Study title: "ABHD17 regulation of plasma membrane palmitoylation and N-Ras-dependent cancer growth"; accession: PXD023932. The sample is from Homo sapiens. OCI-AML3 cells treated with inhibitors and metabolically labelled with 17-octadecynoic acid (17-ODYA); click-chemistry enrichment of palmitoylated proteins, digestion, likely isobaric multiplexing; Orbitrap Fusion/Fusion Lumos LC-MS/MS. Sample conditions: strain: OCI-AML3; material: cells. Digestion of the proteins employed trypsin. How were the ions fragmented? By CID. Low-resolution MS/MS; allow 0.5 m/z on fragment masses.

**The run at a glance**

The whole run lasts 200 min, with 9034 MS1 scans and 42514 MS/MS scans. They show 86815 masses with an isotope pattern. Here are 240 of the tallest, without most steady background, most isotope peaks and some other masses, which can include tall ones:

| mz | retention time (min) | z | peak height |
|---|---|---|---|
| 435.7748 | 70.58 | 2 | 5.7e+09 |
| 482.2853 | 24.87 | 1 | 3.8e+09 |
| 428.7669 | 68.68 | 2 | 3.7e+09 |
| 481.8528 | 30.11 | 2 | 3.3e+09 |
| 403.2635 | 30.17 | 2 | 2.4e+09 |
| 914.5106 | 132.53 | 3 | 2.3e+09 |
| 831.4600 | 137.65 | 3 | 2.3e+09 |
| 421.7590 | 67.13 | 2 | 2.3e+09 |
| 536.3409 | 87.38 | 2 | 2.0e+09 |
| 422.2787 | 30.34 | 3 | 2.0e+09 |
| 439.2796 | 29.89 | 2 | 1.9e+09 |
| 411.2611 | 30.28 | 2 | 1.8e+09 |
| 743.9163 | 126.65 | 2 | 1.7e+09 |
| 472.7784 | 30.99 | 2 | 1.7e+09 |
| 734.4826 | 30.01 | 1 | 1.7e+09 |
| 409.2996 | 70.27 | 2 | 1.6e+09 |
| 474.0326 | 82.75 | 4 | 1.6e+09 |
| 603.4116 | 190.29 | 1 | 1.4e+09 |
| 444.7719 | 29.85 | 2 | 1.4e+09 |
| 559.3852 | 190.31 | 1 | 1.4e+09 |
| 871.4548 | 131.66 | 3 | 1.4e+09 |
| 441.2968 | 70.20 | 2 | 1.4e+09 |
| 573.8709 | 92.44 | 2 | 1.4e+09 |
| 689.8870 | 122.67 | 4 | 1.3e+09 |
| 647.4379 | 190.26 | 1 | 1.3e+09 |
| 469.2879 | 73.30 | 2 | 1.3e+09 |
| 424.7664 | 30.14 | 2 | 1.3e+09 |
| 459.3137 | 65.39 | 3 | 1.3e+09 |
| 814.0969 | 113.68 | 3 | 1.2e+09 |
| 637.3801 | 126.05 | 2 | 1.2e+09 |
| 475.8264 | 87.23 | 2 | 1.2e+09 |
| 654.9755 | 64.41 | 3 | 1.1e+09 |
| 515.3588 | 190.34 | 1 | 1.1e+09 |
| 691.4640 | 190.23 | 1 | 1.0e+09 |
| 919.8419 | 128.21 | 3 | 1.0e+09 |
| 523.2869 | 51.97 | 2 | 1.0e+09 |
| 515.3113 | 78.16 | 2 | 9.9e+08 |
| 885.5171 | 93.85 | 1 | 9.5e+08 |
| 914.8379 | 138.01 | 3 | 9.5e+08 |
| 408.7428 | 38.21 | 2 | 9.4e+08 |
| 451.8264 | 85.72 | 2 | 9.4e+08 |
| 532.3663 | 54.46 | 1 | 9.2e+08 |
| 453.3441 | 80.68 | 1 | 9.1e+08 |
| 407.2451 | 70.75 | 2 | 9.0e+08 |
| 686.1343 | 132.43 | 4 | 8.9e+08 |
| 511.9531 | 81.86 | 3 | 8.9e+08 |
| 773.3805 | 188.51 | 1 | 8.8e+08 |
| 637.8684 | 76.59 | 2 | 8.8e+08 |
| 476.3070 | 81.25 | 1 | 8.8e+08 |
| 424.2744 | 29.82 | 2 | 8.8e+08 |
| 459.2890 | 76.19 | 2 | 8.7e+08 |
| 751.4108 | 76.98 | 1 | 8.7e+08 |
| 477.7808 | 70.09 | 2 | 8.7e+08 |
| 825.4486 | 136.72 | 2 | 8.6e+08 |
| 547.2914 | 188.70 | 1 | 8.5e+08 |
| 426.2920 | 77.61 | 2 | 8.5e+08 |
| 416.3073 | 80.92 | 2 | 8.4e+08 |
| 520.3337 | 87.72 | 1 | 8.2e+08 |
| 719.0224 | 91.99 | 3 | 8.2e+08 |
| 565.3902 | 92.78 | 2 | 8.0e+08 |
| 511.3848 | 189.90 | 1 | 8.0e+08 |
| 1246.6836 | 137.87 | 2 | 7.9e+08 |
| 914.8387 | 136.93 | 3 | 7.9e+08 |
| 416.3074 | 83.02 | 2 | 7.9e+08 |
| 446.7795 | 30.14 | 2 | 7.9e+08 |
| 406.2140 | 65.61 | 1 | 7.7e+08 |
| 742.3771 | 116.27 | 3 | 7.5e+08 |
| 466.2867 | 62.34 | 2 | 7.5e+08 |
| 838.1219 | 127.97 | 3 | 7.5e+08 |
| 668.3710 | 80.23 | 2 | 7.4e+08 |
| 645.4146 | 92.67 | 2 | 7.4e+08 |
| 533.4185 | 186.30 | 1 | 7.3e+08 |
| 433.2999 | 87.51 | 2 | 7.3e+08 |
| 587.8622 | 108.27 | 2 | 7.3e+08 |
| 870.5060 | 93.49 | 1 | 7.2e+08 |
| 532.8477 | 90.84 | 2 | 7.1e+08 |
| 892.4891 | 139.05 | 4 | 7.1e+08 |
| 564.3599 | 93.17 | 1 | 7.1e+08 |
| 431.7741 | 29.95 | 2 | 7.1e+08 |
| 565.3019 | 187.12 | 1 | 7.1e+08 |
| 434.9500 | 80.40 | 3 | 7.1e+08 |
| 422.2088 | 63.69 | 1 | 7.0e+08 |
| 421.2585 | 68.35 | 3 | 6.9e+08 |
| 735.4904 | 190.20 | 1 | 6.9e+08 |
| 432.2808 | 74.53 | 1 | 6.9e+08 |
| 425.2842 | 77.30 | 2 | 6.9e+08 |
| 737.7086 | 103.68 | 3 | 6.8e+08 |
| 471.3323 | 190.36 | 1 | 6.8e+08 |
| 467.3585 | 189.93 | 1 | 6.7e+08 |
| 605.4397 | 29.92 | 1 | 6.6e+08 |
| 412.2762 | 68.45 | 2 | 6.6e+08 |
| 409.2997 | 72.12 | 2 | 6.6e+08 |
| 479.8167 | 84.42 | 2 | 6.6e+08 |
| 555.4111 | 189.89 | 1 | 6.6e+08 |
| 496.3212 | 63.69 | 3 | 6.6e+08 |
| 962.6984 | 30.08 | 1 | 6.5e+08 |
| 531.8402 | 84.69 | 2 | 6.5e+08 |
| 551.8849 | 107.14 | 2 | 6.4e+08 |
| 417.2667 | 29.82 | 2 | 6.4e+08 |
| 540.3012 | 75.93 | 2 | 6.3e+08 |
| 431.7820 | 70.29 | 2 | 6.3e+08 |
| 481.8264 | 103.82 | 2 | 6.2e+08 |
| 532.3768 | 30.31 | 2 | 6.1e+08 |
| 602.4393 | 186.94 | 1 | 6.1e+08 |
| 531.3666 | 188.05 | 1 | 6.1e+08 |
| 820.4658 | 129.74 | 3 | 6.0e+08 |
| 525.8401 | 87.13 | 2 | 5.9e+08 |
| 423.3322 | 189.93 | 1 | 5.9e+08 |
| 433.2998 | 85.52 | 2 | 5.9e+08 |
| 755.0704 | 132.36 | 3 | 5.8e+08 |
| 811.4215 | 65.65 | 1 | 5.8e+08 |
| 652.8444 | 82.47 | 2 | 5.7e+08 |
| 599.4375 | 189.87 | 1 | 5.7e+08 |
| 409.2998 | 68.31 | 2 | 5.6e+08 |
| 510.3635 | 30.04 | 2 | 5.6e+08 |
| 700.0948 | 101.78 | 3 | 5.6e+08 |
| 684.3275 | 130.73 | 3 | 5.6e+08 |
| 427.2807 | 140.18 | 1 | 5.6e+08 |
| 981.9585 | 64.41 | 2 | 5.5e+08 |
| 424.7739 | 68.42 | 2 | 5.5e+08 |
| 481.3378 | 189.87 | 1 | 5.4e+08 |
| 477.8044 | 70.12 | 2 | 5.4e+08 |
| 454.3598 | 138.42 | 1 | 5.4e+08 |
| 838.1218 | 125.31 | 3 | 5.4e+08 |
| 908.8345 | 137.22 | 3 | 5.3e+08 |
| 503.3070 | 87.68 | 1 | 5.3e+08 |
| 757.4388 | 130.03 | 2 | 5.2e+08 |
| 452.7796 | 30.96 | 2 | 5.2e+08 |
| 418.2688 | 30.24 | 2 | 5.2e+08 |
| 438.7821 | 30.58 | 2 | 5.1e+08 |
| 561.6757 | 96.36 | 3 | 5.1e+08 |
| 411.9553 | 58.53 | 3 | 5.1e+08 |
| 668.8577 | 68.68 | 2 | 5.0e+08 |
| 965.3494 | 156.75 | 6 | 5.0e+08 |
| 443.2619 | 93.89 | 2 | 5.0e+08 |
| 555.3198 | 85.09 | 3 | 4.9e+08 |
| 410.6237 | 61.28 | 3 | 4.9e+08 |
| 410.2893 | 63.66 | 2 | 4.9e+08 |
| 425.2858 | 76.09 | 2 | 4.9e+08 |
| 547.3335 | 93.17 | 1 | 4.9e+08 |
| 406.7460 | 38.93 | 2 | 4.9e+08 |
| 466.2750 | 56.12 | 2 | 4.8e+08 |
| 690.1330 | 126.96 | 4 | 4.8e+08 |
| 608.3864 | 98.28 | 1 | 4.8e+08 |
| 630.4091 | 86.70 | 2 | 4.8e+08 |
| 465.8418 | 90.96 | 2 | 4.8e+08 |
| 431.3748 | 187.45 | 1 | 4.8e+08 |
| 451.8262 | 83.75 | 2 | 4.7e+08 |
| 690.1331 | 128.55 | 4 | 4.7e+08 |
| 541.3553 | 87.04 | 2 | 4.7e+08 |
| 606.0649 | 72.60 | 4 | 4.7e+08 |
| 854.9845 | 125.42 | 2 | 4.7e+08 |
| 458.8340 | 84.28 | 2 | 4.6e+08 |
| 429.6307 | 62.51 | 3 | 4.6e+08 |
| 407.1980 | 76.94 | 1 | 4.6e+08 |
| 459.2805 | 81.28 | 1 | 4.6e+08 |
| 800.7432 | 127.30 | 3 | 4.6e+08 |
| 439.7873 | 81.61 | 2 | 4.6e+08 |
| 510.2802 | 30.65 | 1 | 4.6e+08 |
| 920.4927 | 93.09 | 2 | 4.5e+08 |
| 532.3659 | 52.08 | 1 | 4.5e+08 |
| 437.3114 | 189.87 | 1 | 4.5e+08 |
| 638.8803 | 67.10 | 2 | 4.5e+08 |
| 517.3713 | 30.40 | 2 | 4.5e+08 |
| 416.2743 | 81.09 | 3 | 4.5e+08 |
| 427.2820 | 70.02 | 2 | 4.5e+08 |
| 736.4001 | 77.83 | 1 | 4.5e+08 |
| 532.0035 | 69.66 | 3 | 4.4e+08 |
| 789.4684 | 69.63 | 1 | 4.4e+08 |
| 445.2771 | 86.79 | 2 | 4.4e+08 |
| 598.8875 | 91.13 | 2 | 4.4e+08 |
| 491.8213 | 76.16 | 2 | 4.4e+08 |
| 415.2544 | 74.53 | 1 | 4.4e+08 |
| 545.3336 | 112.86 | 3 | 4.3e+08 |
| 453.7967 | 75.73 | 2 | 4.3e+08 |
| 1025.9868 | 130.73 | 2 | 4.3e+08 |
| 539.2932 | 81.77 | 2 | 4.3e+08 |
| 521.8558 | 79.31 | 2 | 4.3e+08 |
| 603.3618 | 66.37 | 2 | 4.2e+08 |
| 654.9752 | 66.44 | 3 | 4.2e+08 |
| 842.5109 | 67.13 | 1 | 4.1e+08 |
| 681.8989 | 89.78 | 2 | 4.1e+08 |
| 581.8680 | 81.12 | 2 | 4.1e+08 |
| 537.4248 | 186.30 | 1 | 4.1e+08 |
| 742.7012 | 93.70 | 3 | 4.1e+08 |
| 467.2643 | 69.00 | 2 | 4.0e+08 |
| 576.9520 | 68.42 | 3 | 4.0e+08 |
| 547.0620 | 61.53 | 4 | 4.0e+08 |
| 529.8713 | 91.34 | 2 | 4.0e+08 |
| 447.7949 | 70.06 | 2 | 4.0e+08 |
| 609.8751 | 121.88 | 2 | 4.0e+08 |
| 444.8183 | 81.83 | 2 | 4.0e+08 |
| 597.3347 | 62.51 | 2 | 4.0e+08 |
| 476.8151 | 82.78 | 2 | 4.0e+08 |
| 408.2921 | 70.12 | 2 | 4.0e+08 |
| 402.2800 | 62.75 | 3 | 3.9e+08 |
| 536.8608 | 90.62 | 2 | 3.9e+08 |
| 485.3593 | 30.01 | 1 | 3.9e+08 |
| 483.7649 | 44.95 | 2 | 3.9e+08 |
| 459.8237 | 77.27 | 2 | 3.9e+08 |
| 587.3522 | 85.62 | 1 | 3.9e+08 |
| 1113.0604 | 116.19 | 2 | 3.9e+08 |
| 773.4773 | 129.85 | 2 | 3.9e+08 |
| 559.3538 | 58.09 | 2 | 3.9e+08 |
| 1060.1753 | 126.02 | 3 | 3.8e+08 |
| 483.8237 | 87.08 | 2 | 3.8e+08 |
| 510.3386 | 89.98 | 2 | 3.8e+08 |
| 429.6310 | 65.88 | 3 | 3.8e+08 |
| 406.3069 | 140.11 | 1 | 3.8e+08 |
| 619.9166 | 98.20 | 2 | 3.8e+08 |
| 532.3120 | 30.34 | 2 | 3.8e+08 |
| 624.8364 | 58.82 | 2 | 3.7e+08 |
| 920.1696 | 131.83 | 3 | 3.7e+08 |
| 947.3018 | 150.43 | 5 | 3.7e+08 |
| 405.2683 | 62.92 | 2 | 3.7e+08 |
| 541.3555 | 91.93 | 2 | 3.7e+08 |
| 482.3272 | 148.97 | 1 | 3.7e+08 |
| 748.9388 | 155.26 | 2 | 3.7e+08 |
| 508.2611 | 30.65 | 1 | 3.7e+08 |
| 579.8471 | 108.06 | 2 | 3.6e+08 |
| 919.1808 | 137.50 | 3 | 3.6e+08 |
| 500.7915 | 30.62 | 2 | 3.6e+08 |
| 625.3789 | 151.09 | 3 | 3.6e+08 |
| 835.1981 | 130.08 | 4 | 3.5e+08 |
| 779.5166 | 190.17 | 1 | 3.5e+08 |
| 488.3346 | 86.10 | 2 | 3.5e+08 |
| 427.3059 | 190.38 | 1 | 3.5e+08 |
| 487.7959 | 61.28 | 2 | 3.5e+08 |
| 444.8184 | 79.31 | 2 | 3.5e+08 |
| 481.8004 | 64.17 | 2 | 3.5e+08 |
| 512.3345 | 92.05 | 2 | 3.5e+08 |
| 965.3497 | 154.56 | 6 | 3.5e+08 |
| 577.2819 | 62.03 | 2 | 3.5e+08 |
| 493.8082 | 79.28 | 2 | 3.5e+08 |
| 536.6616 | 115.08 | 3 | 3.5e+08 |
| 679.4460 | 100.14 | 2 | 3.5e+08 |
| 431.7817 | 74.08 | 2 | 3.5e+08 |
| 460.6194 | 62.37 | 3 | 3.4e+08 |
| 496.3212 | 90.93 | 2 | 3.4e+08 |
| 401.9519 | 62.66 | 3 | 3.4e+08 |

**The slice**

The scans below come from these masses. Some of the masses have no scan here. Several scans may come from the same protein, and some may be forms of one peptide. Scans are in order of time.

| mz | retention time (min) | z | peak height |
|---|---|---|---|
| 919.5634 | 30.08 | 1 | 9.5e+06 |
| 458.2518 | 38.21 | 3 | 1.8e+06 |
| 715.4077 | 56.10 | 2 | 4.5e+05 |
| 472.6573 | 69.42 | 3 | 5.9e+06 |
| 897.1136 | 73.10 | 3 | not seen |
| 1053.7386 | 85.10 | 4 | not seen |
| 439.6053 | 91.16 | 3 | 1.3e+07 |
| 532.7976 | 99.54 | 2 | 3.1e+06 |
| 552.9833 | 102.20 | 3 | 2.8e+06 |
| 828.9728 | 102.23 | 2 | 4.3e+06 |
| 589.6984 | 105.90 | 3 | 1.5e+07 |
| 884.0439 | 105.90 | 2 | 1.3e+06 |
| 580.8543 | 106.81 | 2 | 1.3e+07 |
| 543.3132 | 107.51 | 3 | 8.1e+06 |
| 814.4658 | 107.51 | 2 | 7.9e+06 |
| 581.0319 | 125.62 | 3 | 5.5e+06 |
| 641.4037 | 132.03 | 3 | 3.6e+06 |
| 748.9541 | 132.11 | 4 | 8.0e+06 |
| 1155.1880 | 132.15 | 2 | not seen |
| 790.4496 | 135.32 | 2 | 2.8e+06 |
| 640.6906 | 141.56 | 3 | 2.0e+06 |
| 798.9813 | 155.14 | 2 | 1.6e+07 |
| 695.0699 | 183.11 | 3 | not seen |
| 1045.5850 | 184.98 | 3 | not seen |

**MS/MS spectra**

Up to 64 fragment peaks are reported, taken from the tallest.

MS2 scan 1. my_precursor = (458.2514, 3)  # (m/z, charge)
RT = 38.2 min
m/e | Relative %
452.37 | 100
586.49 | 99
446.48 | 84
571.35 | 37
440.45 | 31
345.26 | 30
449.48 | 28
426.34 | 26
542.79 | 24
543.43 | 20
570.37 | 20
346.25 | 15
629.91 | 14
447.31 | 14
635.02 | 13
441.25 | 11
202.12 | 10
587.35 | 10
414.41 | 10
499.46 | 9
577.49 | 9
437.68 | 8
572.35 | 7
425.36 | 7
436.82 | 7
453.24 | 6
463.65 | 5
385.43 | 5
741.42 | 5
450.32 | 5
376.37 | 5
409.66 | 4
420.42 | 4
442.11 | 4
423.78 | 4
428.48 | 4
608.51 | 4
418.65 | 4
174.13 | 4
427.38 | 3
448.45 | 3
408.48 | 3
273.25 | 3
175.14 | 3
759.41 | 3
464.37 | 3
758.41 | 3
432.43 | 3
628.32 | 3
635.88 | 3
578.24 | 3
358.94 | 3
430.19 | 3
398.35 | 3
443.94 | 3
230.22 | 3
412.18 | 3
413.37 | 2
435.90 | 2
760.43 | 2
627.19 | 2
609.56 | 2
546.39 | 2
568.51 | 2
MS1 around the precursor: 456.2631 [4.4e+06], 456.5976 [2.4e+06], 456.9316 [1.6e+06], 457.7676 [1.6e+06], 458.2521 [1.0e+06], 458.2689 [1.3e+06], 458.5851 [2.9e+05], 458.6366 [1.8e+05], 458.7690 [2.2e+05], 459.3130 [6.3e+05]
Peak labels:
- 577.49: y3+ +NSK(tmt)
- 414.41: y5++ +HL
- 542.79: y8++ +SAV
- 586.49: y9++ +S
- 629.91: y10++ +S
- 202.12: b2+ +NS
- 546.39: b6+
- 499.46: b10++ or y7++
- 452.37: p-H2O+++
Interpretation: NSSSAVHLNSK(tmt) [firm, 99%]

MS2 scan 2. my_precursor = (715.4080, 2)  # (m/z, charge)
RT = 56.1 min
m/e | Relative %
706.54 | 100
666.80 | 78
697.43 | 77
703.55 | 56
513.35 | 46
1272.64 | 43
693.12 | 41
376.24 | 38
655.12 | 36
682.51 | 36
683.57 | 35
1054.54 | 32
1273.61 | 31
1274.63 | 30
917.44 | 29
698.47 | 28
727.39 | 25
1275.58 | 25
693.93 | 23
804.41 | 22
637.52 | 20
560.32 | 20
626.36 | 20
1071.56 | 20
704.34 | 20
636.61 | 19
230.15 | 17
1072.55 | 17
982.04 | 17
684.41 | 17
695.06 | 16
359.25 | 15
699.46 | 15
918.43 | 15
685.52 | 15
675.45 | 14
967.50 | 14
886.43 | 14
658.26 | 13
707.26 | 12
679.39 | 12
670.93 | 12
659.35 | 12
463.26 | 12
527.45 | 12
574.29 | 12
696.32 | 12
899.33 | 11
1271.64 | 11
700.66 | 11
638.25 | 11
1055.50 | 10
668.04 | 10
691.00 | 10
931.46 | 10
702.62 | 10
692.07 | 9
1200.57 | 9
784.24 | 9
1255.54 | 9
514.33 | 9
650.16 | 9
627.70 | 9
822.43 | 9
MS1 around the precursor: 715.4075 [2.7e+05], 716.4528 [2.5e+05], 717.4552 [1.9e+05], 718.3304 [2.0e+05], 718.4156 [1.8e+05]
Peak labels:
- 376.24: y1+ +K(tmt)
- 513.35: y2+ +H
- 626.36: y3+ +L
- 727.39: y4+ +T
- 1071.56: y7+ +SQE
- 574.29: b3+ +(tmt)-ESQ
- 804.41: b5+ +ET
- 917.44: b6+ +L
- 1054.54: b7+ +H
- 967.50: y6-NH3+
- 359.25: b1+ or y1-NH3+
- 706.54: p-H2O++
- 514.33: y2+ isotope
- 918.43: b6+ isotope
- 1055.50: b7+ isotope
- 1072.55: y7+ isotope
Interpretation: (tmt)-ESQETLHK(tmt) [firm, 99%]

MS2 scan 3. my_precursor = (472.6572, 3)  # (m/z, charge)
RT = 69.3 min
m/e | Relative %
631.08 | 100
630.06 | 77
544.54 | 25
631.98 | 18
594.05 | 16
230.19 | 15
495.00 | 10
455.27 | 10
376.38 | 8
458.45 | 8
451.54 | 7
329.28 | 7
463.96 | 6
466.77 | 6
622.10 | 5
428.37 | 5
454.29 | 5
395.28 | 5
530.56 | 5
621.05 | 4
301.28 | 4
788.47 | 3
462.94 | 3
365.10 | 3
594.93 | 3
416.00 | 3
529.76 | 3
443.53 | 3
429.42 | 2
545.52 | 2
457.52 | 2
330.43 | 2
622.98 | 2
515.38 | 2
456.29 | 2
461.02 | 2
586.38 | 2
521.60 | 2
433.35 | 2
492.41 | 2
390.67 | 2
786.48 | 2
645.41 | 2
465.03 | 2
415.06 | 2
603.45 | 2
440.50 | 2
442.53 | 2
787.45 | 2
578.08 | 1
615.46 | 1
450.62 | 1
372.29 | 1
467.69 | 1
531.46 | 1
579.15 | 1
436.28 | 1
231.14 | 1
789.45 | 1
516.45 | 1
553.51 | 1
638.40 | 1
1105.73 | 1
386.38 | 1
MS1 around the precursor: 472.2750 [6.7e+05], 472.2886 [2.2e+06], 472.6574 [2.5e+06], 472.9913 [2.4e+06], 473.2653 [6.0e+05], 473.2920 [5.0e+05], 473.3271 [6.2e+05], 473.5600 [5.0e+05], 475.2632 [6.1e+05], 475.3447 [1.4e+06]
Peak labels:
- 376.38: y1+ +K(tmt)
- 416.00: y3++ +K(tmt)P
- 451.54: y4++ +A
- 495.00: y5++ +S
- 544.54: y6++ +V
- 329.28: b1+ +(tmt)-V
- 428.37: b2+ +V
- 515.38: b3+ +S
- 586.38: b4+ +A
- 455.27: y2-H2O+
- 466.77: p-H2O+++
Interpretation: (tmt)-VVSAK(tmt)PK(tmt) [firm, 98%]

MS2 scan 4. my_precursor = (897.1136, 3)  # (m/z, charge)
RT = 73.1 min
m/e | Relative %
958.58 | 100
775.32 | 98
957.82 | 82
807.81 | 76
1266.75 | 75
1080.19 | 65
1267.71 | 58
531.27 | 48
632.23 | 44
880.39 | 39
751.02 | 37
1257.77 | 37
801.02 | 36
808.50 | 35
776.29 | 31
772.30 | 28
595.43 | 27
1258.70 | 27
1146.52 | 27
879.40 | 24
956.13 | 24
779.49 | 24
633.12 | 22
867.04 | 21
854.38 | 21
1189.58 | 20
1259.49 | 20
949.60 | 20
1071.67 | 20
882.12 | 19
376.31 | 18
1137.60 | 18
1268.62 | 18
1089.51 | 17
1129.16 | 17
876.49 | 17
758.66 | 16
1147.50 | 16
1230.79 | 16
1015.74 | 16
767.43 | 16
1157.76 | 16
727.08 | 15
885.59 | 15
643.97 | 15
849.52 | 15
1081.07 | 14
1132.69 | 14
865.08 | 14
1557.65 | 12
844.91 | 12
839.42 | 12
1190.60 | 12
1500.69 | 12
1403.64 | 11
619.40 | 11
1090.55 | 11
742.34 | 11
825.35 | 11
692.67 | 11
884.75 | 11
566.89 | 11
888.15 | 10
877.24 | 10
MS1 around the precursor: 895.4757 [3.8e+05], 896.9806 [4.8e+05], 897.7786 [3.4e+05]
Peak labels:
- 376.31: y1+ +K(tmt)
- 619.40: y3+ +NE
- 1089.51: y7+
- 1146.52: y8+ +G
- 1403.64: y10+ +PC(cam)
- 1500.69: y11+ +P
- 751.02: y11++
- 1557.65: y12+ +G
- 957.82: y13++ +K(tmt)
- 1015.74: y14++ +D
- 1080.19: y15++ +E
- 1137.60: y16++ +D
- 531.27: b3+ +(tmt)-GED
- 775.32: b5+ +ED
- 1132.69: b6+ +K(tmt)
- 566.89: b6++
- 1189.58: b7+ +G
- 595.43: b7++
- 643.97: b8++ +P
- 692.67: b9++ +P
- 772.30: b10++ +C(cam)
- 801.02: b11++ +G
- 849.52: b12++ +P
- 956.13: b14++ +VN
- 1157.76: b17++ +C(cam)NE
- 876.49: y5-NH3+
- 779.49: y4+ or y12++
- 776.29: b5+ isotope
- 1090.55: y7+ isotope
- 1147.50: y8+ isotope
- 1190.60: b7+ isotope
Interpretation: (tmt)-GEDEDK(tmt)GPPC(cam)GPVNC(cam)NEK(tmt) [firm, 99%]

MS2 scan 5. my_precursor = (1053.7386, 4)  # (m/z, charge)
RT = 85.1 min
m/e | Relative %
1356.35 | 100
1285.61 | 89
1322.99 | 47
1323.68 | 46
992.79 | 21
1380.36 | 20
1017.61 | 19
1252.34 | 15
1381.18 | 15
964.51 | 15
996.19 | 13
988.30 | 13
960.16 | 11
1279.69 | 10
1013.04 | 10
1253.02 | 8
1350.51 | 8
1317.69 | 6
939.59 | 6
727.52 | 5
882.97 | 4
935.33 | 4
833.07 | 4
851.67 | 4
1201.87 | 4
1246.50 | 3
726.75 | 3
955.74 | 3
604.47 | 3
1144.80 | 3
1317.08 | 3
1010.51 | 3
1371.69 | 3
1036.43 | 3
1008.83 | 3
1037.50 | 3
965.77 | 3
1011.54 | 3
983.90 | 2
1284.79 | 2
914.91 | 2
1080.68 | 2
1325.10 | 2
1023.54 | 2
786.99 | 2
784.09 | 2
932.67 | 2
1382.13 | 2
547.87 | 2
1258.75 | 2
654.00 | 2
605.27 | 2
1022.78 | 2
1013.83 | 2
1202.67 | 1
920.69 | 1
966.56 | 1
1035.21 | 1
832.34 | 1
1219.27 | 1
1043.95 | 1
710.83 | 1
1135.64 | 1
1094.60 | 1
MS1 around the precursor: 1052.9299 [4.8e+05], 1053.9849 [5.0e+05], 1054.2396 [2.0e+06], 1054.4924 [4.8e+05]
Peak labels:
- 851.67: b11++
- 1201.87: b18++
- 1380.36: b21++ +NEN
- 1322.99: b20++ or b32+++
Interpretation: (tmt)-K(tmt)ESVSPENNEEGGNDNQDNENPGNTNC(cam)HDVVLVQ isolated at M+1 [tentative, 55%] / something unlisted [tentative, 45%]

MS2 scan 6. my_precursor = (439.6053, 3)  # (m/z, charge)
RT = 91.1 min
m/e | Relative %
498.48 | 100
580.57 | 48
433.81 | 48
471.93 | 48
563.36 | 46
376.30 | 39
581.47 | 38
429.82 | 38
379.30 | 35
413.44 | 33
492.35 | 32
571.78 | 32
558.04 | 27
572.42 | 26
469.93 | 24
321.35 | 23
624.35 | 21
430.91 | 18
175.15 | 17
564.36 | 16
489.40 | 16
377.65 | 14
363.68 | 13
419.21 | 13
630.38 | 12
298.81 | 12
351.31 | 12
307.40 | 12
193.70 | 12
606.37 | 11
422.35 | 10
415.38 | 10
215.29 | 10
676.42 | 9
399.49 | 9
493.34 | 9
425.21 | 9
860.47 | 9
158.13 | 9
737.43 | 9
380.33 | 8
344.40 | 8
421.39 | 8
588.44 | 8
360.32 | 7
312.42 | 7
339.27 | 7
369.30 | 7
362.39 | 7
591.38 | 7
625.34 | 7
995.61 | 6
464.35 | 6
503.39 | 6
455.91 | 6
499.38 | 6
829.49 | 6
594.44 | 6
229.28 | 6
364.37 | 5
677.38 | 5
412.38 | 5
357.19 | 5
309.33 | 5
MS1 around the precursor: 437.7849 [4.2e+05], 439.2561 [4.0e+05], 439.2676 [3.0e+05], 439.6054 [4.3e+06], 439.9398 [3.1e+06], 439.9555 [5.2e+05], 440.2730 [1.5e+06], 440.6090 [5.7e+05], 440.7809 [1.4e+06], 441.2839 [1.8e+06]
Peak labels:
- 175.15: y1+ +R
- 379.30: y3+ +GF
- 492.35: y4+ +L
- 563.36: y5+ +A
- 676.42: y6+ +I
- 860.47: y8+ +PS
- 193.70: b1++ +(tmt)-R
- 229.28: b2++ +A
- 321.35: b4++ +PS
- 377.65: b5++ +I
- 413.44: b6++ +A
- 469.93: b7++ +L
- 995.61: b8+ +G
- 498.48: b8++
- 571.78: b9++ +F
- 158.13: y1-NH3+
- 624.35: b4-NH3+
- 489.40: b8-H2O++
- 433.81: p-H2O+++
- 380.33: y3+ isotope
- 493.34: y4+ isotope
- 564.36: y5+ isotope
- 625.34: b4-NH3+ isotope
- 677.38: y6+ isotope
Interpretation: (tmt)-RAPSIALGFR [firm, 99%]

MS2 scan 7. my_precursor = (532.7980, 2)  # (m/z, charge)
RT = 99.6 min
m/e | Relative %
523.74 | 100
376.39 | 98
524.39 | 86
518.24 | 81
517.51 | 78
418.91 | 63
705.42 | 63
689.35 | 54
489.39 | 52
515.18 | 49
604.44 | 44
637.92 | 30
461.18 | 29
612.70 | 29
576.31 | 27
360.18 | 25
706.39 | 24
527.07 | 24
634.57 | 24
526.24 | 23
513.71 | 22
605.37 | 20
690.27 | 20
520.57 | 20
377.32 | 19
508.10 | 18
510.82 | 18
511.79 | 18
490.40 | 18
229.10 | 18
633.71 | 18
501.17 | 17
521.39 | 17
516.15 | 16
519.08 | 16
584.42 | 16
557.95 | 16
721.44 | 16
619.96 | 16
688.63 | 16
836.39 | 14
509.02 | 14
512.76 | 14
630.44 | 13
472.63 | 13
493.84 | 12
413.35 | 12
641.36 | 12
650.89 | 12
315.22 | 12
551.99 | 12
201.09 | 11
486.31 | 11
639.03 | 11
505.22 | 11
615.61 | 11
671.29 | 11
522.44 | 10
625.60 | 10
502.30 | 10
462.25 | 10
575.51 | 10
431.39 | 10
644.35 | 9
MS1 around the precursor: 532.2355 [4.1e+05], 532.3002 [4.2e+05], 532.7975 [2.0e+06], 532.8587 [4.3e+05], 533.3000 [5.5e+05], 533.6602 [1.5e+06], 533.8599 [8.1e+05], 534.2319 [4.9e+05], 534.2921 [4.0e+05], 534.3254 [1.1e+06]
Peak labels:
- 376.39: y1+ +K(tmt)
- 489.39: y2+ +L
- 604.44: y3+ +D
- 705.42: y4+ +T
- 836.39: y5+ +M
- 418.91: y5++
- 229.10: b2+ +DL
- 360.18: b3+ +M
- 461.18: b4+ +T
- 576.31: b5+ +D
- 689.35: b6+ +L
- 671.29: b6-H2O+
- 201.09: a2+
- 523.74: p-H2O++
- 377.32: y1+ isotope
- 462.25: b4+ isotope
- 490.40: y2+ isotope
- 605.37: y3+ isotope
- 690.27: b6+ isotope
- 706.39: y4+ isotope
Interpretation: DLMTDLK(tmt) [good, 95%]

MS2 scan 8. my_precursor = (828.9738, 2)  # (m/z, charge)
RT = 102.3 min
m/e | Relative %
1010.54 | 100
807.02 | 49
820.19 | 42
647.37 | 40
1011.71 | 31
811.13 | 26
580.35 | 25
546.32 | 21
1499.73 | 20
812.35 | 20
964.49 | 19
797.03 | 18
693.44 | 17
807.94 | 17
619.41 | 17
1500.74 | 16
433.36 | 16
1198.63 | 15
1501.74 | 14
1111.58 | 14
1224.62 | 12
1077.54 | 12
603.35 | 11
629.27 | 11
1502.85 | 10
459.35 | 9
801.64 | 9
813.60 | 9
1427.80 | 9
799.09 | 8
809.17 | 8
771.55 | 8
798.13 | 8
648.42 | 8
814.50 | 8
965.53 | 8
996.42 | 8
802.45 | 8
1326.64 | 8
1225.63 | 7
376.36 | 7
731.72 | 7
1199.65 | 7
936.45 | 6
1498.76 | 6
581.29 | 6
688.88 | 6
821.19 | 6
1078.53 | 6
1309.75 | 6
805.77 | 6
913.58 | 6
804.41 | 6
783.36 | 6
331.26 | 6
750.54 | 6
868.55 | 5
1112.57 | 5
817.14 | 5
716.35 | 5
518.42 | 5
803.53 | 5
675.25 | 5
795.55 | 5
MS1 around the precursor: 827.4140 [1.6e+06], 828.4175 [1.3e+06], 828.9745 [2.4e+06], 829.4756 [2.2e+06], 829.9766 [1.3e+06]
Peak labels:
- 376.36: y1+ +K(tmt)
- 433.36: y2+ +G
- 580.35: y3+ +F
- 693.44: y4+ +I
- 913.58: y6+ +GY
- 1010.54: y7+ +P
- 1111.58: y8+ +T
- 1198.63: y9+ +S
- 1326.64: y10+ +Q
- 331.26: b1+ +(tmt)-T
- 459.35: b2+ +Q
- 546.32: b3+ +S
- 647.37: b4+ +T
- 964.49: b7+ +PGY
- 1077.54: b8+ +I
- 1224.62: b9+ +F
- 1309.75: y10-NH3+
- 629.27: b4-H2O+
- 783.36: b6-H2O+
- 518.42: a3+
- 619.41: a4+
- 716.35: a5+
- 936.45: a7+
- 820.19: p-H2O++
- 581.29: y3+ isotope
- 648.42: b4+ isotope
- 965.53: b7+ isotope
- 1011.71: y7+ isotope
- 1078.53: b8+ isotope
- 1112.57: y8+ isotope
- 1199.65: y9+ isotope
- 1225.63: b9+ isotope
Interpretation: (tmt)-TQSTPGYIFGK(tmt) [firm, 99%]

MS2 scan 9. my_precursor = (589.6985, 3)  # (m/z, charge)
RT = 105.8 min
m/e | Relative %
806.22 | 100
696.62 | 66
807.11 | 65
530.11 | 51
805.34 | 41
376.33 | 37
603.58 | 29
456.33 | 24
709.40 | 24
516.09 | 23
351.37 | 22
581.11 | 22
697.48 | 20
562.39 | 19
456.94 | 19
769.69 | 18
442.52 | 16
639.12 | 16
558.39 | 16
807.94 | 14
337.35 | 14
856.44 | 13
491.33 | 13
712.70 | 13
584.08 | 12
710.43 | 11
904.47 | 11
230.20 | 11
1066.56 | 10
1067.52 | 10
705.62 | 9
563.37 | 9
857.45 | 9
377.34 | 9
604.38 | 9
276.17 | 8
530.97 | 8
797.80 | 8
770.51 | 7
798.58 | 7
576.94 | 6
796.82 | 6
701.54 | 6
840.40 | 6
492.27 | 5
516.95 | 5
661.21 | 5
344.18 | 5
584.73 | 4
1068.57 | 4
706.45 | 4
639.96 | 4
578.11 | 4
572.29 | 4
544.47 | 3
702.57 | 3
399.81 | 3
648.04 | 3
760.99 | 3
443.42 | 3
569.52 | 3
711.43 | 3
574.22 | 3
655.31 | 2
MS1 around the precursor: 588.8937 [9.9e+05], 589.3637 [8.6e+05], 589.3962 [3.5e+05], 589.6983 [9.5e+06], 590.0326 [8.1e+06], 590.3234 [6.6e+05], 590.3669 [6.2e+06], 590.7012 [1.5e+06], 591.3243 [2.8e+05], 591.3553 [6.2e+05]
Peak labels:
- 376.33: y1+ +K(tmt)
- 491.33: y2+ +D
- 562.39: y3+ +A
- 709.40: y4+ +F
- 856.44: y5+ +F
- 1066.56: y7+ +PL
- 712.70: y8++ +K(tmt)
- 344.18: b1+ +(tmt)-N
- 701.54: b2+ +K(tmt)
- 351.37: b2++
- 798.58: b3+ +P
- 399.81: b3++
- 456.33: b4++ +L
- 530.11: b5++ +F
- 603.58: b6++ +F
- 639.12: b7++ +A
- 696.62: b8++ +D
- 584.08: p-H2O+++
- 377.34: y1+ isotope
- 492.27: y2+ isotope
- 563.37: y3+ isotope
- 702.57: b2+ isotope
- 710.43: y4+ isotope
- 857.45: y5+ isotope
Interpretation: (tmt)-NK(tmt)PLFFADK(tmt) [firm, 99%]

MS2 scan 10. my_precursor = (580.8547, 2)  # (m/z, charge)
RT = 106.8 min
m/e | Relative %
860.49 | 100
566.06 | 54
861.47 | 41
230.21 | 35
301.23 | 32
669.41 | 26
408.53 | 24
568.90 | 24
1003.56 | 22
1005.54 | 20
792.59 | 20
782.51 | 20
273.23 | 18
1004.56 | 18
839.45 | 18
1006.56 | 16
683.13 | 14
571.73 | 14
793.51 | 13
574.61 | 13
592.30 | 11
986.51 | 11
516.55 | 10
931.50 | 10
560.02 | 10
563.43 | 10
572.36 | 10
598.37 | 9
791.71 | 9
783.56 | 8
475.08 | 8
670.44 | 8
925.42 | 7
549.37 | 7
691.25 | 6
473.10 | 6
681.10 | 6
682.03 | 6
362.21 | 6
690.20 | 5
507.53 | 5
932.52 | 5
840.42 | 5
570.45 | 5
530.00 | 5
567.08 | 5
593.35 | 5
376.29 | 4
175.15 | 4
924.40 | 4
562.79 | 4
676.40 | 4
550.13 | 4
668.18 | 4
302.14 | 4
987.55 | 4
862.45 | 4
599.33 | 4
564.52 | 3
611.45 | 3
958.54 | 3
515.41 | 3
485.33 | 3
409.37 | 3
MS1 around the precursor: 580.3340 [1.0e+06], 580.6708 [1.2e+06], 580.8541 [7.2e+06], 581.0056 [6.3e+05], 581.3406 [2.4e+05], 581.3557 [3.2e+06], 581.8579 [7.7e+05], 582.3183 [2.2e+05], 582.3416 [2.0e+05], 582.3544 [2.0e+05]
Against scan 6, the neutral mass is about 156.10 Da lighter. The peaks in common include scan 6's y1+, y5+, y6+ and y8+. Moved by the same mass: that scan's b8+ to 839.45 (b7+ here).
Peak labels:
- 175.15: y1+ +R
- 563.43: y5+
- 676.40: y6+ +I
- 860.49: y8+ +PS
- 301.23: b1+ +(tmt)-A
- 485.33: b3+ +PS
- 598.37: b4+ +I
- 669.41: b5+ +A
- 782.51: b6+ +L
- 839.45: b7+ +G
- 986.51: b8+ +F
- 362.21: y3-NH3+
- 273.23: a1+
- 570.45: a4+
- 958.54: a8+
- 571.73: p-H2O++
- 564.52: y5+ isotope
- 599.33: b4+ isotope
- 670.44: b5+ isotope
- 783.56: b6+ isotope
- 840.42: b7+ isotope
- 861.47: y8+ isotope
- 987.55: b8+ isotope
Interpretation: (tmt)-APSIALGFR [firm, 99%]

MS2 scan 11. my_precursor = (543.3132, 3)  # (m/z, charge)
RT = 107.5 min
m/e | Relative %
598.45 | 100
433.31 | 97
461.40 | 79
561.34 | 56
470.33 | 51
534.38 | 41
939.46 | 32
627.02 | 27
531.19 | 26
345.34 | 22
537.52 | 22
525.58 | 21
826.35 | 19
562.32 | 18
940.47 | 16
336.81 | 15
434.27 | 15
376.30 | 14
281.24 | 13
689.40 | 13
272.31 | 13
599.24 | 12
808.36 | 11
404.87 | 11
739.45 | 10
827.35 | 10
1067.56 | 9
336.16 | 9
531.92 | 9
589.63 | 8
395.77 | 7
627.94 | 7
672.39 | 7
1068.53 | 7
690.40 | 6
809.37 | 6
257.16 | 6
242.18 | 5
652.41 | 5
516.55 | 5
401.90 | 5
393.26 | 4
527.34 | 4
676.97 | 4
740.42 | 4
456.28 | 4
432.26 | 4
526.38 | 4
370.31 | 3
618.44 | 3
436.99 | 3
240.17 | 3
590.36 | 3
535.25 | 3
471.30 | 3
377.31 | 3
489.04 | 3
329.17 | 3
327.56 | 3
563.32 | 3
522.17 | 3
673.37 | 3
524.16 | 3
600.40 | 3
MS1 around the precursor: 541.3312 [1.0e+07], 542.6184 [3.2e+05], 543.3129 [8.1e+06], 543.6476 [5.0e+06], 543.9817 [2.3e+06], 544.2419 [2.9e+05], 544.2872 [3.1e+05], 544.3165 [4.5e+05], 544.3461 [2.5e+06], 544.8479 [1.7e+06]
Peak labels:
- 376.30: y1+ +K(tmt)
- 433.31: y2+ +G
- 561.34: y3+ +Q
- 281.24: y3++
- 689.40: y4+ +Q
- 345.34: y4++
- 401.90: y5++ +L
- 652.41: b3+ +(tmt)-FQF
- 739.45: b4+ +S
- 826.35: b5+ +S
- 939.46: b6+ +L
- 470.33: b6++
- 1067.56: b7+ +Q
- 534.38: b7++
- 598.45: b8++ +Q
- 627.02: b9++ +G
- 672.39: y4-NH3+
- 808.36: b5-H2O+
- 404.87: b5-H2O++
- 461.40: b6-H2O++
- 537.52: p-H2O+++
- 434.27: y2+ isotope
- 673.37: y4-NH3+ isotope
- 690.40: y4+ isotope
- 740.42: b4+ isotope
- 827.35: b5+ isotope
- 940.47: b6+ isotope
- 1068.53: b7+ isotope
Interpretation: (tmt)-FQFSSLQQGK(tmt) [firm, 99%]

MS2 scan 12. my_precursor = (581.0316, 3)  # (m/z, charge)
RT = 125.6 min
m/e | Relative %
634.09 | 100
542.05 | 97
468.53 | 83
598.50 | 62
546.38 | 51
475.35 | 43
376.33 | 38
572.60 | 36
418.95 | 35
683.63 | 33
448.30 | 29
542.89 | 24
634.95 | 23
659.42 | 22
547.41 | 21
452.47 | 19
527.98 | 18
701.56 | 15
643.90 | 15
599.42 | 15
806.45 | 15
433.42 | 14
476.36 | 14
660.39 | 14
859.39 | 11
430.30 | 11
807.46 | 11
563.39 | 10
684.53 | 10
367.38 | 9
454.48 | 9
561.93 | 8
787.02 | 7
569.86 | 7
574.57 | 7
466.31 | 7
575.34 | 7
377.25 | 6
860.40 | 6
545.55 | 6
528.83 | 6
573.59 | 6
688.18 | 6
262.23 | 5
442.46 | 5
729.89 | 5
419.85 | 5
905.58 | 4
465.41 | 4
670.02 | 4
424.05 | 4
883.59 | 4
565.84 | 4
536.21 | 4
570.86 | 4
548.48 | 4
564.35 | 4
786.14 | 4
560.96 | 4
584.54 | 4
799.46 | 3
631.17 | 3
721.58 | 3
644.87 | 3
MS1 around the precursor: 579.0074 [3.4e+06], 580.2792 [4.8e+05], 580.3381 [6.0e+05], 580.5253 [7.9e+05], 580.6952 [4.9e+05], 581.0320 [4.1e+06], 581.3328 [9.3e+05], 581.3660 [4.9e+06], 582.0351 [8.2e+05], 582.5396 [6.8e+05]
Peak labels:
- 376.33: y1+ +K(tmt)
- 475.35: y2+ +V
- 546.38: y3+ +A
- 659.42: y4+ +I
- 806.45: y5+ +F
- 905.58: y6+ +V
- 721.58: b4+
- 418.95: b5++ +D
- 468.53: b6++ +V
- 542.05: b7++ +F
- 598.50: b8++ +I
- 634.09: b9++ +A
- 683.63: b10++ +V
- 377.25: y1+ isotope
- 476.36: y2+ isotope
- 547.41: y3+ isotope
Interpretation: (tmt)-LQLHDVFIAVK(tmt) [firm, 99%]

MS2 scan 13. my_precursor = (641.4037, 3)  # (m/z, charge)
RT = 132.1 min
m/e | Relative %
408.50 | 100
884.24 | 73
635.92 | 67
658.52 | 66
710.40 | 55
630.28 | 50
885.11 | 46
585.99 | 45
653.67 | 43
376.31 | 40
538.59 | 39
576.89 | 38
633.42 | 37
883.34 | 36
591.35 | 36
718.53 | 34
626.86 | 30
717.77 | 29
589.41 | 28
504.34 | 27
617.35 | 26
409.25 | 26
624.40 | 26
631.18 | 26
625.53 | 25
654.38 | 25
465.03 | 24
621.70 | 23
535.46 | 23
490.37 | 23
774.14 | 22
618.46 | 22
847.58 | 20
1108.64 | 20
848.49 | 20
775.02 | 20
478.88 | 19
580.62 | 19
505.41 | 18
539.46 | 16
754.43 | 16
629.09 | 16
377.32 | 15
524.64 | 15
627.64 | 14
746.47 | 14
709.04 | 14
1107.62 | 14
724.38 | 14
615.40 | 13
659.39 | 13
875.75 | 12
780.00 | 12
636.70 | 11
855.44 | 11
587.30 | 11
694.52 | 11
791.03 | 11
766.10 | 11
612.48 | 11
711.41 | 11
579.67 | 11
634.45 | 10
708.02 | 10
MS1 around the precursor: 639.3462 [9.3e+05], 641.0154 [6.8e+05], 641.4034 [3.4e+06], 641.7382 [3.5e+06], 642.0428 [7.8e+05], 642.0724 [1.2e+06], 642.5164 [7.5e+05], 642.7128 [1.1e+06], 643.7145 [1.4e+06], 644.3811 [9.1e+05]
Peak labels:
- 376.31: y1+ +K(tmt)
- 504.34: y2+ +Q
- 617.35: y3+ +L
- 746.47: y4+ +E
- 847.58: y5+ +T
- 1107.62: y7+ +LF
- 408.50: b3++ +(tmt)-LK(tmt)D
- 465.03: b4++ +L
- 538.59: b5++ +F
- 653.67: b7++ +TE
- 710.40: b8++ +L
- 774.14: b9++ +Q
Interpretation: (tmt)-LK(tmt)DLFTELQK(tmt) [firm, 99%]

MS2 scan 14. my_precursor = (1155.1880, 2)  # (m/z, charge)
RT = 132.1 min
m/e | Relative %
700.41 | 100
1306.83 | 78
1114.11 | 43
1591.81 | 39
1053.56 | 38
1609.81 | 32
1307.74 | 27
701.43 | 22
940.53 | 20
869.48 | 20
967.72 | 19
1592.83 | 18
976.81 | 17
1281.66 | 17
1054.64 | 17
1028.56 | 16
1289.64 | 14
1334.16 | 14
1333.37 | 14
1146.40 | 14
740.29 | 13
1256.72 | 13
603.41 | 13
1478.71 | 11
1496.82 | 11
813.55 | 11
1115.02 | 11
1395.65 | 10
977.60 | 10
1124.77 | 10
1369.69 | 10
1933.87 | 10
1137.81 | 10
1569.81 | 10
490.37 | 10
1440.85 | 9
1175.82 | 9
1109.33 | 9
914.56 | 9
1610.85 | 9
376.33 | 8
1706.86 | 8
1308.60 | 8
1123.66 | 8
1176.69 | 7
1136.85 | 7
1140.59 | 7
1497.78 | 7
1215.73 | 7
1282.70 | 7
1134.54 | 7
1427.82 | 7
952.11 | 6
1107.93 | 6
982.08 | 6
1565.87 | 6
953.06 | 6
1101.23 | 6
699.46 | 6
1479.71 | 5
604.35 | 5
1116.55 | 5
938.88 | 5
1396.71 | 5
Peak labels:
- 376.33: y1+ +K(tmt)
- 700.41: y4+ +PNI
- 813.55: y5+ +I
- 914.56: y6+ +T
- 1028.56: y7+ +N
- 1256.72: y9+ +VE
- 1369.69: y10+ +L
- 1440.85: y11+ +A
- 1569.81: y12+ +E
- 490.37: b2+ +(tmt)-FI
- 740.29: b4+ +LH
- 869.48: b5+ +E
- 940.53: b6+ +A
- 1053.56: b7+ +L
- 1281.66: b9+ +VE
- 1395.65: b10+ +N
- 1496.82: b11+ +T
- 1609.81: b12+ +I
- 1140.59: y8-NH3+
- 1134.54: b8-H2O+
- 1478.71: b11-H2O+
- 1591.81: b12-H2O+
- 603.41: y3+ or b3+
- 1146.40: p-H2O++
- 701.43: y4+ isotope
- 1054.64: b7+ isotope
- 1282.70: b9+ isotope
- 1396.71: b10+ isotope
- 1497.78: b11+ isotope
- 1610.85: b12+ isotope
Interpretation: (tmt)-FILHEALVENTIPNIK(tmt) [firm, 99%]

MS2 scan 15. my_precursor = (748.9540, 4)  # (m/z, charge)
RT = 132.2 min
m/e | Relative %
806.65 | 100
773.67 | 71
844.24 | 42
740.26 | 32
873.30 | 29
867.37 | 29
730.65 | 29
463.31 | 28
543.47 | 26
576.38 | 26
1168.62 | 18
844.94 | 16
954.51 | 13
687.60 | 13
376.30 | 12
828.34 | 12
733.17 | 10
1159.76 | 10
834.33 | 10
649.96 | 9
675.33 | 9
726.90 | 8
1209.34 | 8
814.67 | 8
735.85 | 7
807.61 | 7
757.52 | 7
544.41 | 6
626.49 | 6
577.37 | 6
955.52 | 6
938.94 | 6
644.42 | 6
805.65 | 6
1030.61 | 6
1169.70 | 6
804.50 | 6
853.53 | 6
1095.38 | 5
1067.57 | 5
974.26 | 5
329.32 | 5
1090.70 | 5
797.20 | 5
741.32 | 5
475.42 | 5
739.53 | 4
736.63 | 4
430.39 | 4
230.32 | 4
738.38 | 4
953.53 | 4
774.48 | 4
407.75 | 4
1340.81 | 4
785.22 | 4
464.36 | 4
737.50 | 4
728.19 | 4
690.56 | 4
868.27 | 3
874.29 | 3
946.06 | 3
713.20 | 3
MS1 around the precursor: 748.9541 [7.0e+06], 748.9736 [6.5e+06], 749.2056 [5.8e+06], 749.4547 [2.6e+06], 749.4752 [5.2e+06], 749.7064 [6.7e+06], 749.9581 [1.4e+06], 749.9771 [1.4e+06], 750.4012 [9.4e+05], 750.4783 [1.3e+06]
Peak labels:
- 376.30: y1+ +K(tmt)
- 463.31: y2+ +S
- 576.38: y3+ +L
- 675.33: y4+ +V
- 804.50: y5+ +E
- 407.75: b3++ +(tmt)-NK(tmt)I
- 974.26: b11++
- 649.96: b11+++
- 687.60: b12+++ +I
- 1095.38: b13++ +E
- 730.65: b13+++
- 1159.76: b14++ +E
- 773.67: b14+++
- 1209.34: b15++ +V
- 806.65: b15+++
- 844.24: b16+++ +L
- 873.30: b17+++ +S
- 464.36: y2+ isotope
- 577.37: y3+ isotope
Interpretation: (tmt)-NK(tmt)IPFK(tmt)PDGVYIEEVLSK(tmt) [firm, 99%]

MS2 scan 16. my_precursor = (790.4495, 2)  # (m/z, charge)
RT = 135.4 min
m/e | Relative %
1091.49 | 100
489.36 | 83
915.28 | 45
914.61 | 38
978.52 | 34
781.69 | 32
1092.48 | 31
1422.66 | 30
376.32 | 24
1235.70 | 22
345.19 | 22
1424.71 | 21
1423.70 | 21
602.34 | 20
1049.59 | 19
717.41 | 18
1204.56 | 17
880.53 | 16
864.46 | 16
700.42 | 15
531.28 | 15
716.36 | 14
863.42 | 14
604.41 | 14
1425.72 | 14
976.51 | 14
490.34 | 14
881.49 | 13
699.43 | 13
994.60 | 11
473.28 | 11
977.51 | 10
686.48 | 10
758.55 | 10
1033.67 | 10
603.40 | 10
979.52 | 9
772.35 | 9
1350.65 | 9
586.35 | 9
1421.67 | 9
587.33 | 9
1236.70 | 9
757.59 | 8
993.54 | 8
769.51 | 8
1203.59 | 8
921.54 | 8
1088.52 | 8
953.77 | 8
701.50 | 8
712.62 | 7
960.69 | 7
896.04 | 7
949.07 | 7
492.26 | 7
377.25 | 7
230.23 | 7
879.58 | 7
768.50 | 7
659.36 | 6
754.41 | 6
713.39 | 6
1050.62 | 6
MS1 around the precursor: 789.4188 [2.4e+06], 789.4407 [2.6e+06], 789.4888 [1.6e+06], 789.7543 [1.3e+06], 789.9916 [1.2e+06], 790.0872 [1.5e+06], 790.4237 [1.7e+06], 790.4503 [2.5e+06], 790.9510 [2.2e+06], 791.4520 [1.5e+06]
Peak labels:
- 376.32: y1+ +K(tmt)
- 489.36: y2+ +L
- 604.41: y3+ +D
- 717.41: y4+ +L
- 864.46: y5+ +F
- 921.54: y6+ +G
- 978.52: y7+ +G
- 1049.59: y8+ +A
- 1235.70: y9+ +W
- 345.19: b1+ +(tmt)-D
- 531.28: b2+ +W
- 602.34: b3+ +A
- 659.36: b4+ +G
- 716.36: b5+ +G
- 863.42: b6+ +F
- 976.51: b7+ +L
- 1091.49: b8+ +D
- 1204.56: b9+ +L
- 586.35: y3-H2O+
- 699.43: y4-H2O+
- 700.42: y4-NH3+
- 960.69: y7-H2O+
- 781.69: p-H2O++
- 377.25: y1+ isotope
- 490.34: y2+ isotope
- 603.40: b3+ isotope
- 701.50: y4-NH3+ isotope
- 977.51: b7+ isotope
- 979.52: y7+ isotope
- 1050.62: y8+ isotope
- 1092.48: b8+ isotope
- 1236.70: y9+ isotope
Interpretation: (tmt)-DWAGGFLDLK(tmt) [firm, 99%]

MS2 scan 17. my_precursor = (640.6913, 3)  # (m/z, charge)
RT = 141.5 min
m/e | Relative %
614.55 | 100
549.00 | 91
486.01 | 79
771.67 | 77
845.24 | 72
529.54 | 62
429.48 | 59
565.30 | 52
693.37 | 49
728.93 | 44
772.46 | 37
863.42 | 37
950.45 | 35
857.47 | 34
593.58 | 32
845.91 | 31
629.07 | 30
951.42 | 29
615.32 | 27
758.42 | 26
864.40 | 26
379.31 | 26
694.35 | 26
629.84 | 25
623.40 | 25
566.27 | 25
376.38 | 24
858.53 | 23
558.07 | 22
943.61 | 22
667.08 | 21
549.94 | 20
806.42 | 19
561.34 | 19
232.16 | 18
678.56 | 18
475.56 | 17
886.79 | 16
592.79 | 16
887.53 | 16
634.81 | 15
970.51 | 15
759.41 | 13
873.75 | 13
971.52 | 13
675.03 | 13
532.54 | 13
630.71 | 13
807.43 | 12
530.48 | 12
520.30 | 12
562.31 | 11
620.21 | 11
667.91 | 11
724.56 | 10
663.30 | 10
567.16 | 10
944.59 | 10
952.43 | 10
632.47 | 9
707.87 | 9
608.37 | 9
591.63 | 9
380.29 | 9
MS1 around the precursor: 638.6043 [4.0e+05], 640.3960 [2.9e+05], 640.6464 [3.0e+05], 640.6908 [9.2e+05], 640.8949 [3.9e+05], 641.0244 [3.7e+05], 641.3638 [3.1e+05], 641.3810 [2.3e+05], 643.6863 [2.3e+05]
Peak labels:
- 232.16: y2+ +GR
- 379.31: y3+ +F
- 565.30: y4+ +W
- 693.37: y5+ +Q
- 806.42: y6+ +I
- 863.42: y7+ +G
- 950.45: y8+ +S
- 532.54: y9++ +L
- 758.42: b5+
- 857.47: b6+ +V
- 970.51: b7+ +L
- 486.01: b7++
- 529.54: b8++ +S
- 558.07: b9++ +G
- 614.55: b10++ +I
- 678.56: b11++ +Q
- 771.67: b12++ +W
- 845.24: b13++ +F
- 873.75: b14++ +G
- 549.00: b9-H2O++
- 634.81: p-H2O+++
- 380.29: y3+ isotope
- 566.27: y4+ isotope
- 694.35: y5+ isotope
- 759.41: b5+ isotope
- 807.43: y6+ isotope
- 858.53: b6+ isotope
- 864.40: y7+ isotope
Interpretation: (tmt)-IEGTQVLSGIQWFGR [firm, 99%]

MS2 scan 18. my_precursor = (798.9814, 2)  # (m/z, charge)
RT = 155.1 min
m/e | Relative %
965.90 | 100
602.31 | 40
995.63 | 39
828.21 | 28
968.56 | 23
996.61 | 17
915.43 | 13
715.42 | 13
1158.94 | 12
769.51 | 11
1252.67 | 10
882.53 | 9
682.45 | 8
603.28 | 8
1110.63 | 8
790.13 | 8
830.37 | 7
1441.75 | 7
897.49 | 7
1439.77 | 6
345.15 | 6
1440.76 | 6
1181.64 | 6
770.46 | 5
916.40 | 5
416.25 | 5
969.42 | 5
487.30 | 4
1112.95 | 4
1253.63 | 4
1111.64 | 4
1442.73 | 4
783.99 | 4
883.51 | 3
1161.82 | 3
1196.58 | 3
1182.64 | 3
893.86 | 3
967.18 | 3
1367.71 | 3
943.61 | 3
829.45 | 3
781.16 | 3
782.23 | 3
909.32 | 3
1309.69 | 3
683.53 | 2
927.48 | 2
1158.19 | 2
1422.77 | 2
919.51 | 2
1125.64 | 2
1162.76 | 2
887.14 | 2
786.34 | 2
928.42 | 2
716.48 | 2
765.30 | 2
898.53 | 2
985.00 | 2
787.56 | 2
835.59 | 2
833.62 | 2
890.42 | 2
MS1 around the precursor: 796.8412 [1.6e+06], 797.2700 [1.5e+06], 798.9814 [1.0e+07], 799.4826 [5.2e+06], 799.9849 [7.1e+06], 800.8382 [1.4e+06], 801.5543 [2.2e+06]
Peak labels:
- 682.45: y6+
- 769.51: y7+ +S
- 882.53: y8+ +L
- 995.63: y9+ +L
- 1110.63: y10+ +D
- 1181.64: y11+ +A
- 1252.67: y12+ +A
- 345.15: b1+ +(tmt)-D
- 416.25: b2+ +A
- 487.30: b3+ +A
- 602.31: b4+ +D
- 715.42: b5+ +L
- 915.43: b7+ +LS
- 1125.64: b9+ +PL
- 1196.58: b10+ +A
- 1309.69: b11+ +L
- 1422.77: b12+ +L
- 897.49: b7-H2O+
- 790.13: p-H2O++
- 603.28: b4+ isotope
- 683.53: y6+ isotope
- 716.48: b5+ isotope
- 770.46: y7+ isotope
- 883.51: y8+ isotope
- 898.53: b7-H2O+ isotope
- 916.40: b7+ isotope
- 996.61: y9+ isotope
- 1111.64: y10+ isotope
- 1182.64: y11+ isotope
- 1253.63: y12+ isotope
Interpretation: (tmt)-DAADLLSPLALLR [firm, 99%]

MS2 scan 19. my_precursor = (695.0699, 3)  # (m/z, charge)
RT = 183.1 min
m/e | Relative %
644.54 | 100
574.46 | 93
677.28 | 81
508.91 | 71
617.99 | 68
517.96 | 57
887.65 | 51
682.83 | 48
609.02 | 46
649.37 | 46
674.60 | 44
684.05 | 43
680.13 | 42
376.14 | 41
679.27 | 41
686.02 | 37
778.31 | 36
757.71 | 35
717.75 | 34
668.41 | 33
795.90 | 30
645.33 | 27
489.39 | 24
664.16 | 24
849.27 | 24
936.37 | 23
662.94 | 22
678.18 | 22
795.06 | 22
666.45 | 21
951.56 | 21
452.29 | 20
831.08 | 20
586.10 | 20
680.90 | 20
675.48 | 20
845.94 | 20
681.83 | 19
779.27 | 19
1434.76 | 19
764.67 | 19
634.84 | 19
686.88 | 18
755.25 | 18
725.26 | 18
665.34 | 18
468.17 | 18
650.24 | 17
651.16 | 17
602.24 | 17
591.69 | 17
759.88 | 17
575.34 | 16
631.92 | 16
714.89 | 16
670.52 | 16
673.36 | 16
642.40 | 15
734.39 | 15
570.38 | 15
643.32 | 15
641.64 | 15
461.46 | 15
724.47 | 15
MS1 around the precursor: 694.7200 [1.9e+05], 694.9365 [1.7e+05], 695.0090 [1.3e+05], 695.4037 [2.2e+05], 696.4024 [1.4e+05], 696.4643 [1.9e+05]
Peak labels:
- 649.37: y5+
- 778.31: y6+ +E
- 849.27: y7+ +A
- 936.37: y8+ +S
- 517.96: b8++
- 574.46: b9++ +L
- 617.99: b10++ +S
- 1434.76: b12+ +AE
- 717.75: b12++
- 831.08: b14++ +PE
- 887.65: b15++ +L
- 951.56: b16++ +Q
- 508.91: b8-H2O++
- 609.02: b10-H2O++
- 644.54: b11-H2O++
- 757.71: b13-H2O++
- 650.24: y5+ isotope
- 779.27: y6+ isotope
Interpretation: (tmt)-LAPPLVTLLSAEPELQY [good, 90%]

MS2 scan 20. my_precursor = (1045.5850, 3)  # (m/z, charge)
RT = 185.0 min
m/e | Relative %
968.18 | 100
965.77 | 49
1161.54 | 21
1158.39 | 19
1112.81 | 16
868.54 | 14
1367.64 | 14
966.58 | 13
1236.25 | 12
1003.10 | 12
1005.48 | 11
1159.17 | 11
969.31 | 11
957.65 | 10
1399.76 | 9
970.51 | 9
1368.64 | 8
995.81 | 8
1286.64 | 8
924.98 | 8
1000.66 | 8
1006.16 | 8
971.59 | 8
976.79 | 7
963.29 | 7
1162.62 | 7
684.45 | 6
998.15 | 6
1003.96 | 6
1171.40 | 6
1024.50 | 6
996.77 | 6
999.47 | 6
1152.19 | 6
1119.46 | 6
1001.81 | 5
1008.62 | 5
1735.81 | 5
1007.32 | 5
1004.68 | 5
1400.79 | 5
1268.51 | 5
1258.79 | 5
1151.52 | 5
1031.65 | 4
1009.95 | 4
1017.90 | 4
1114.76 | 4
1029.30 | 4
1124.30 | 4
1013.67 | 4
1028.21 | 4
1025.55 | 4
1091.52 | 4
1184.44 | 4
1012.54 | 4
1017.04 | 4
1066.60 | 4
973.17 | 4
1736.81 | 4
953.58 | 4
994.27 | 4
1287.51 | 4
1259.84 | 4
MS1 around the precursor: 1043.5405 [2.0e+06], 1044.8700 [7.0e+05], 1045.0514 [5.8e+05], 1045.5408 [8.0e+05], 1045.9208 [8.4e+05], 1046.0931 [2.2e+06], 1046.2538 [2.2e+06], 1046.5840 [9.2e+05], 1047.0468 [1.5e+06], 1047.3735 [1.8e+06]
Peak labels:
- 1171.40: y10+
- 1367.64: y12+ +PV
- 1735.81: y16+
- 868.54: y16++
- 924.98: y17++ +I
- 1286.64: b10+
- 1399.76: b11+ +I
- 953.58: b7-H2O+
- 1066.60: b8-H2O+
- 1287.51: b10+ isotope
- 1368.64: y12+ isotope
- 1400.79: b11+ isotope
- 1736.81: y16+ isotope
Interpretation: (tmt)-LLEVVTSISDIPTGIPVHLELASMTNR [good, 90%]

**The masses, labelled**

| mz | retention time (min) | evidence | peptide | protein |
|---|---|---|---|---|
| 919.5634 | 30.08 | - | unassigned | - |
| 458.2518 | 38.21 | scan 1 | NSSSAVHLNSK(tmt) | OGFRL1 |
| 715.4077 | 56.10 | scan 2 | (tmt)-ESQETLHK(tmt) | ITGAL |
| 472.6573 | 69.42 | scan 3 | (tmt)-VVSAK(tmt)PK(tmt) | WWP2 |
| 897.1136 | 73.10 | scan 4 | (tmt)-GEDEDK(tmt)GPPC(cam)GPVNC(cam)NEK(tmt) | PSME1 |
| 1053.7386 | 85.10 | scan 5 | (tmt)-K(tmt)ESVSPENNEEGGNDNQDNENPGNTNC(cam)HDVVLVQ isolated at M+1 (uncertain) | OGFRL1, if the peptide is right |
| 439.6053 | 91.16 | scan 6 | (tmt)-RAPSIALGFR | MFSD10 |
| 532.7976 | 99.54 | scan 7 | DLMTDLK(tmt) | ANXA6 |
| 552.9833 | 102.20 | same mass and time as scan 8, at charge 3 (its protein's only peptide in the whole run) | (tmt)-TQSTPGYIFGK(tmt) | ALOX5AP (rests on one peptide) |
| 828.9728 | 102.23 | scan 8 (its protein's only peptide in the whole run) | (tmt)-TQSTPGYIFGK(tmt) | ALOX5AP (rests on one peptide) |
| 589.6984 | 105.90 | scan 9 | (tmt)-NK(tmt)PLFFADK(tmt) | ANXA6 |
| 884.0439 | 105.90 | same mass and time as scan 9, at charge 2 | (tmt)-NK(tmt)PLFFADK(tmt) | ANXA6 |
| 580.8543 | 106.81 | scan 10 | (tmt)-APSIALGFR | MFSD10 |
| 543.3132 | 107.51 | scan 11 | (tmt)-FQFSSLQQGK(tmt) | MFSD10 |
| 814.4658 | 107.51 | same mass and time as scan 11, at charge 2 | (tmt)-FQFSSLQQGK(tmt) | MFSD10 |
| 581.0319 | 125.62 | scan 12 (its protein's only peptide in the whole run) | (tmt)-LQLHDVFIAVK(tmt) | MFNG (rests on one peptide) |
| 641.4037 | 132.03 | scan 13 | (tmt)-LK(tmt)DLFTELQK(tmt) | ITGAL |
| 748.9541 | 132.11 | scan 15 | (tmt)-NK(tmt)IPFK(tmt)PDGVYIEEVLSK(tmt) | OGFRL1 |
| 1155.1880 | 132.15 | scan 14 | (tmt)-FILHEALVENTIPNIK(tmt) | OGFRL1 |
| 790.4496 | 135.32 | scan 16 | (tmt)-DWAGGFLDLK(tmt) | ITGAL |
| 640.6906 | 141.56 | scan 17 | (tmt)-IEGTQVLSGIQWFGR | ITGAL |
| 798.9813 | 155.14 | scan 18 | (tmt)-DAADLLSPLALLR | MFSD10 |
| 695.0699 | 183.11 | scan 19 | (tmt)-LAPPLVTLLSAEPELQY | AP1B1 |
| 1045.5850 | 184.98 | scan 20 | (tmt)-LLEVVTSISDIPTGIPVHLELASMTNR | ADPGK |

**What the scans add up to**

- Scans 1, 14 and 15: 3 peptides of Opioid growth factor receptor-like protein 1 (OGFRL1, Q5TC84). These scans cover residues 126-143, 261-276 and 351-361 of its 451 residues. Scan 5 may belong here too.
- Scans 2, 13, 16 and 17: 4 peptides of Integrin alpha-L (ITGAL, P20701). These scans cover residues 294-301, 320-329, 372-381 and 569-583 of its 1170 residues.
- Scans 6, 10, 11 and 18: 4 peptides of Major facilitator superfamily domain-containing protein 10 (MFSD10, Q14728). These scans cover residues 231-253 and 301-310 of its 455 residues.
- Scans 7 and 9: 2 peptides of Annexin A6 (ANXA6, P08133). These scans cover residues 412-418 and 599-607 of its 673 residues.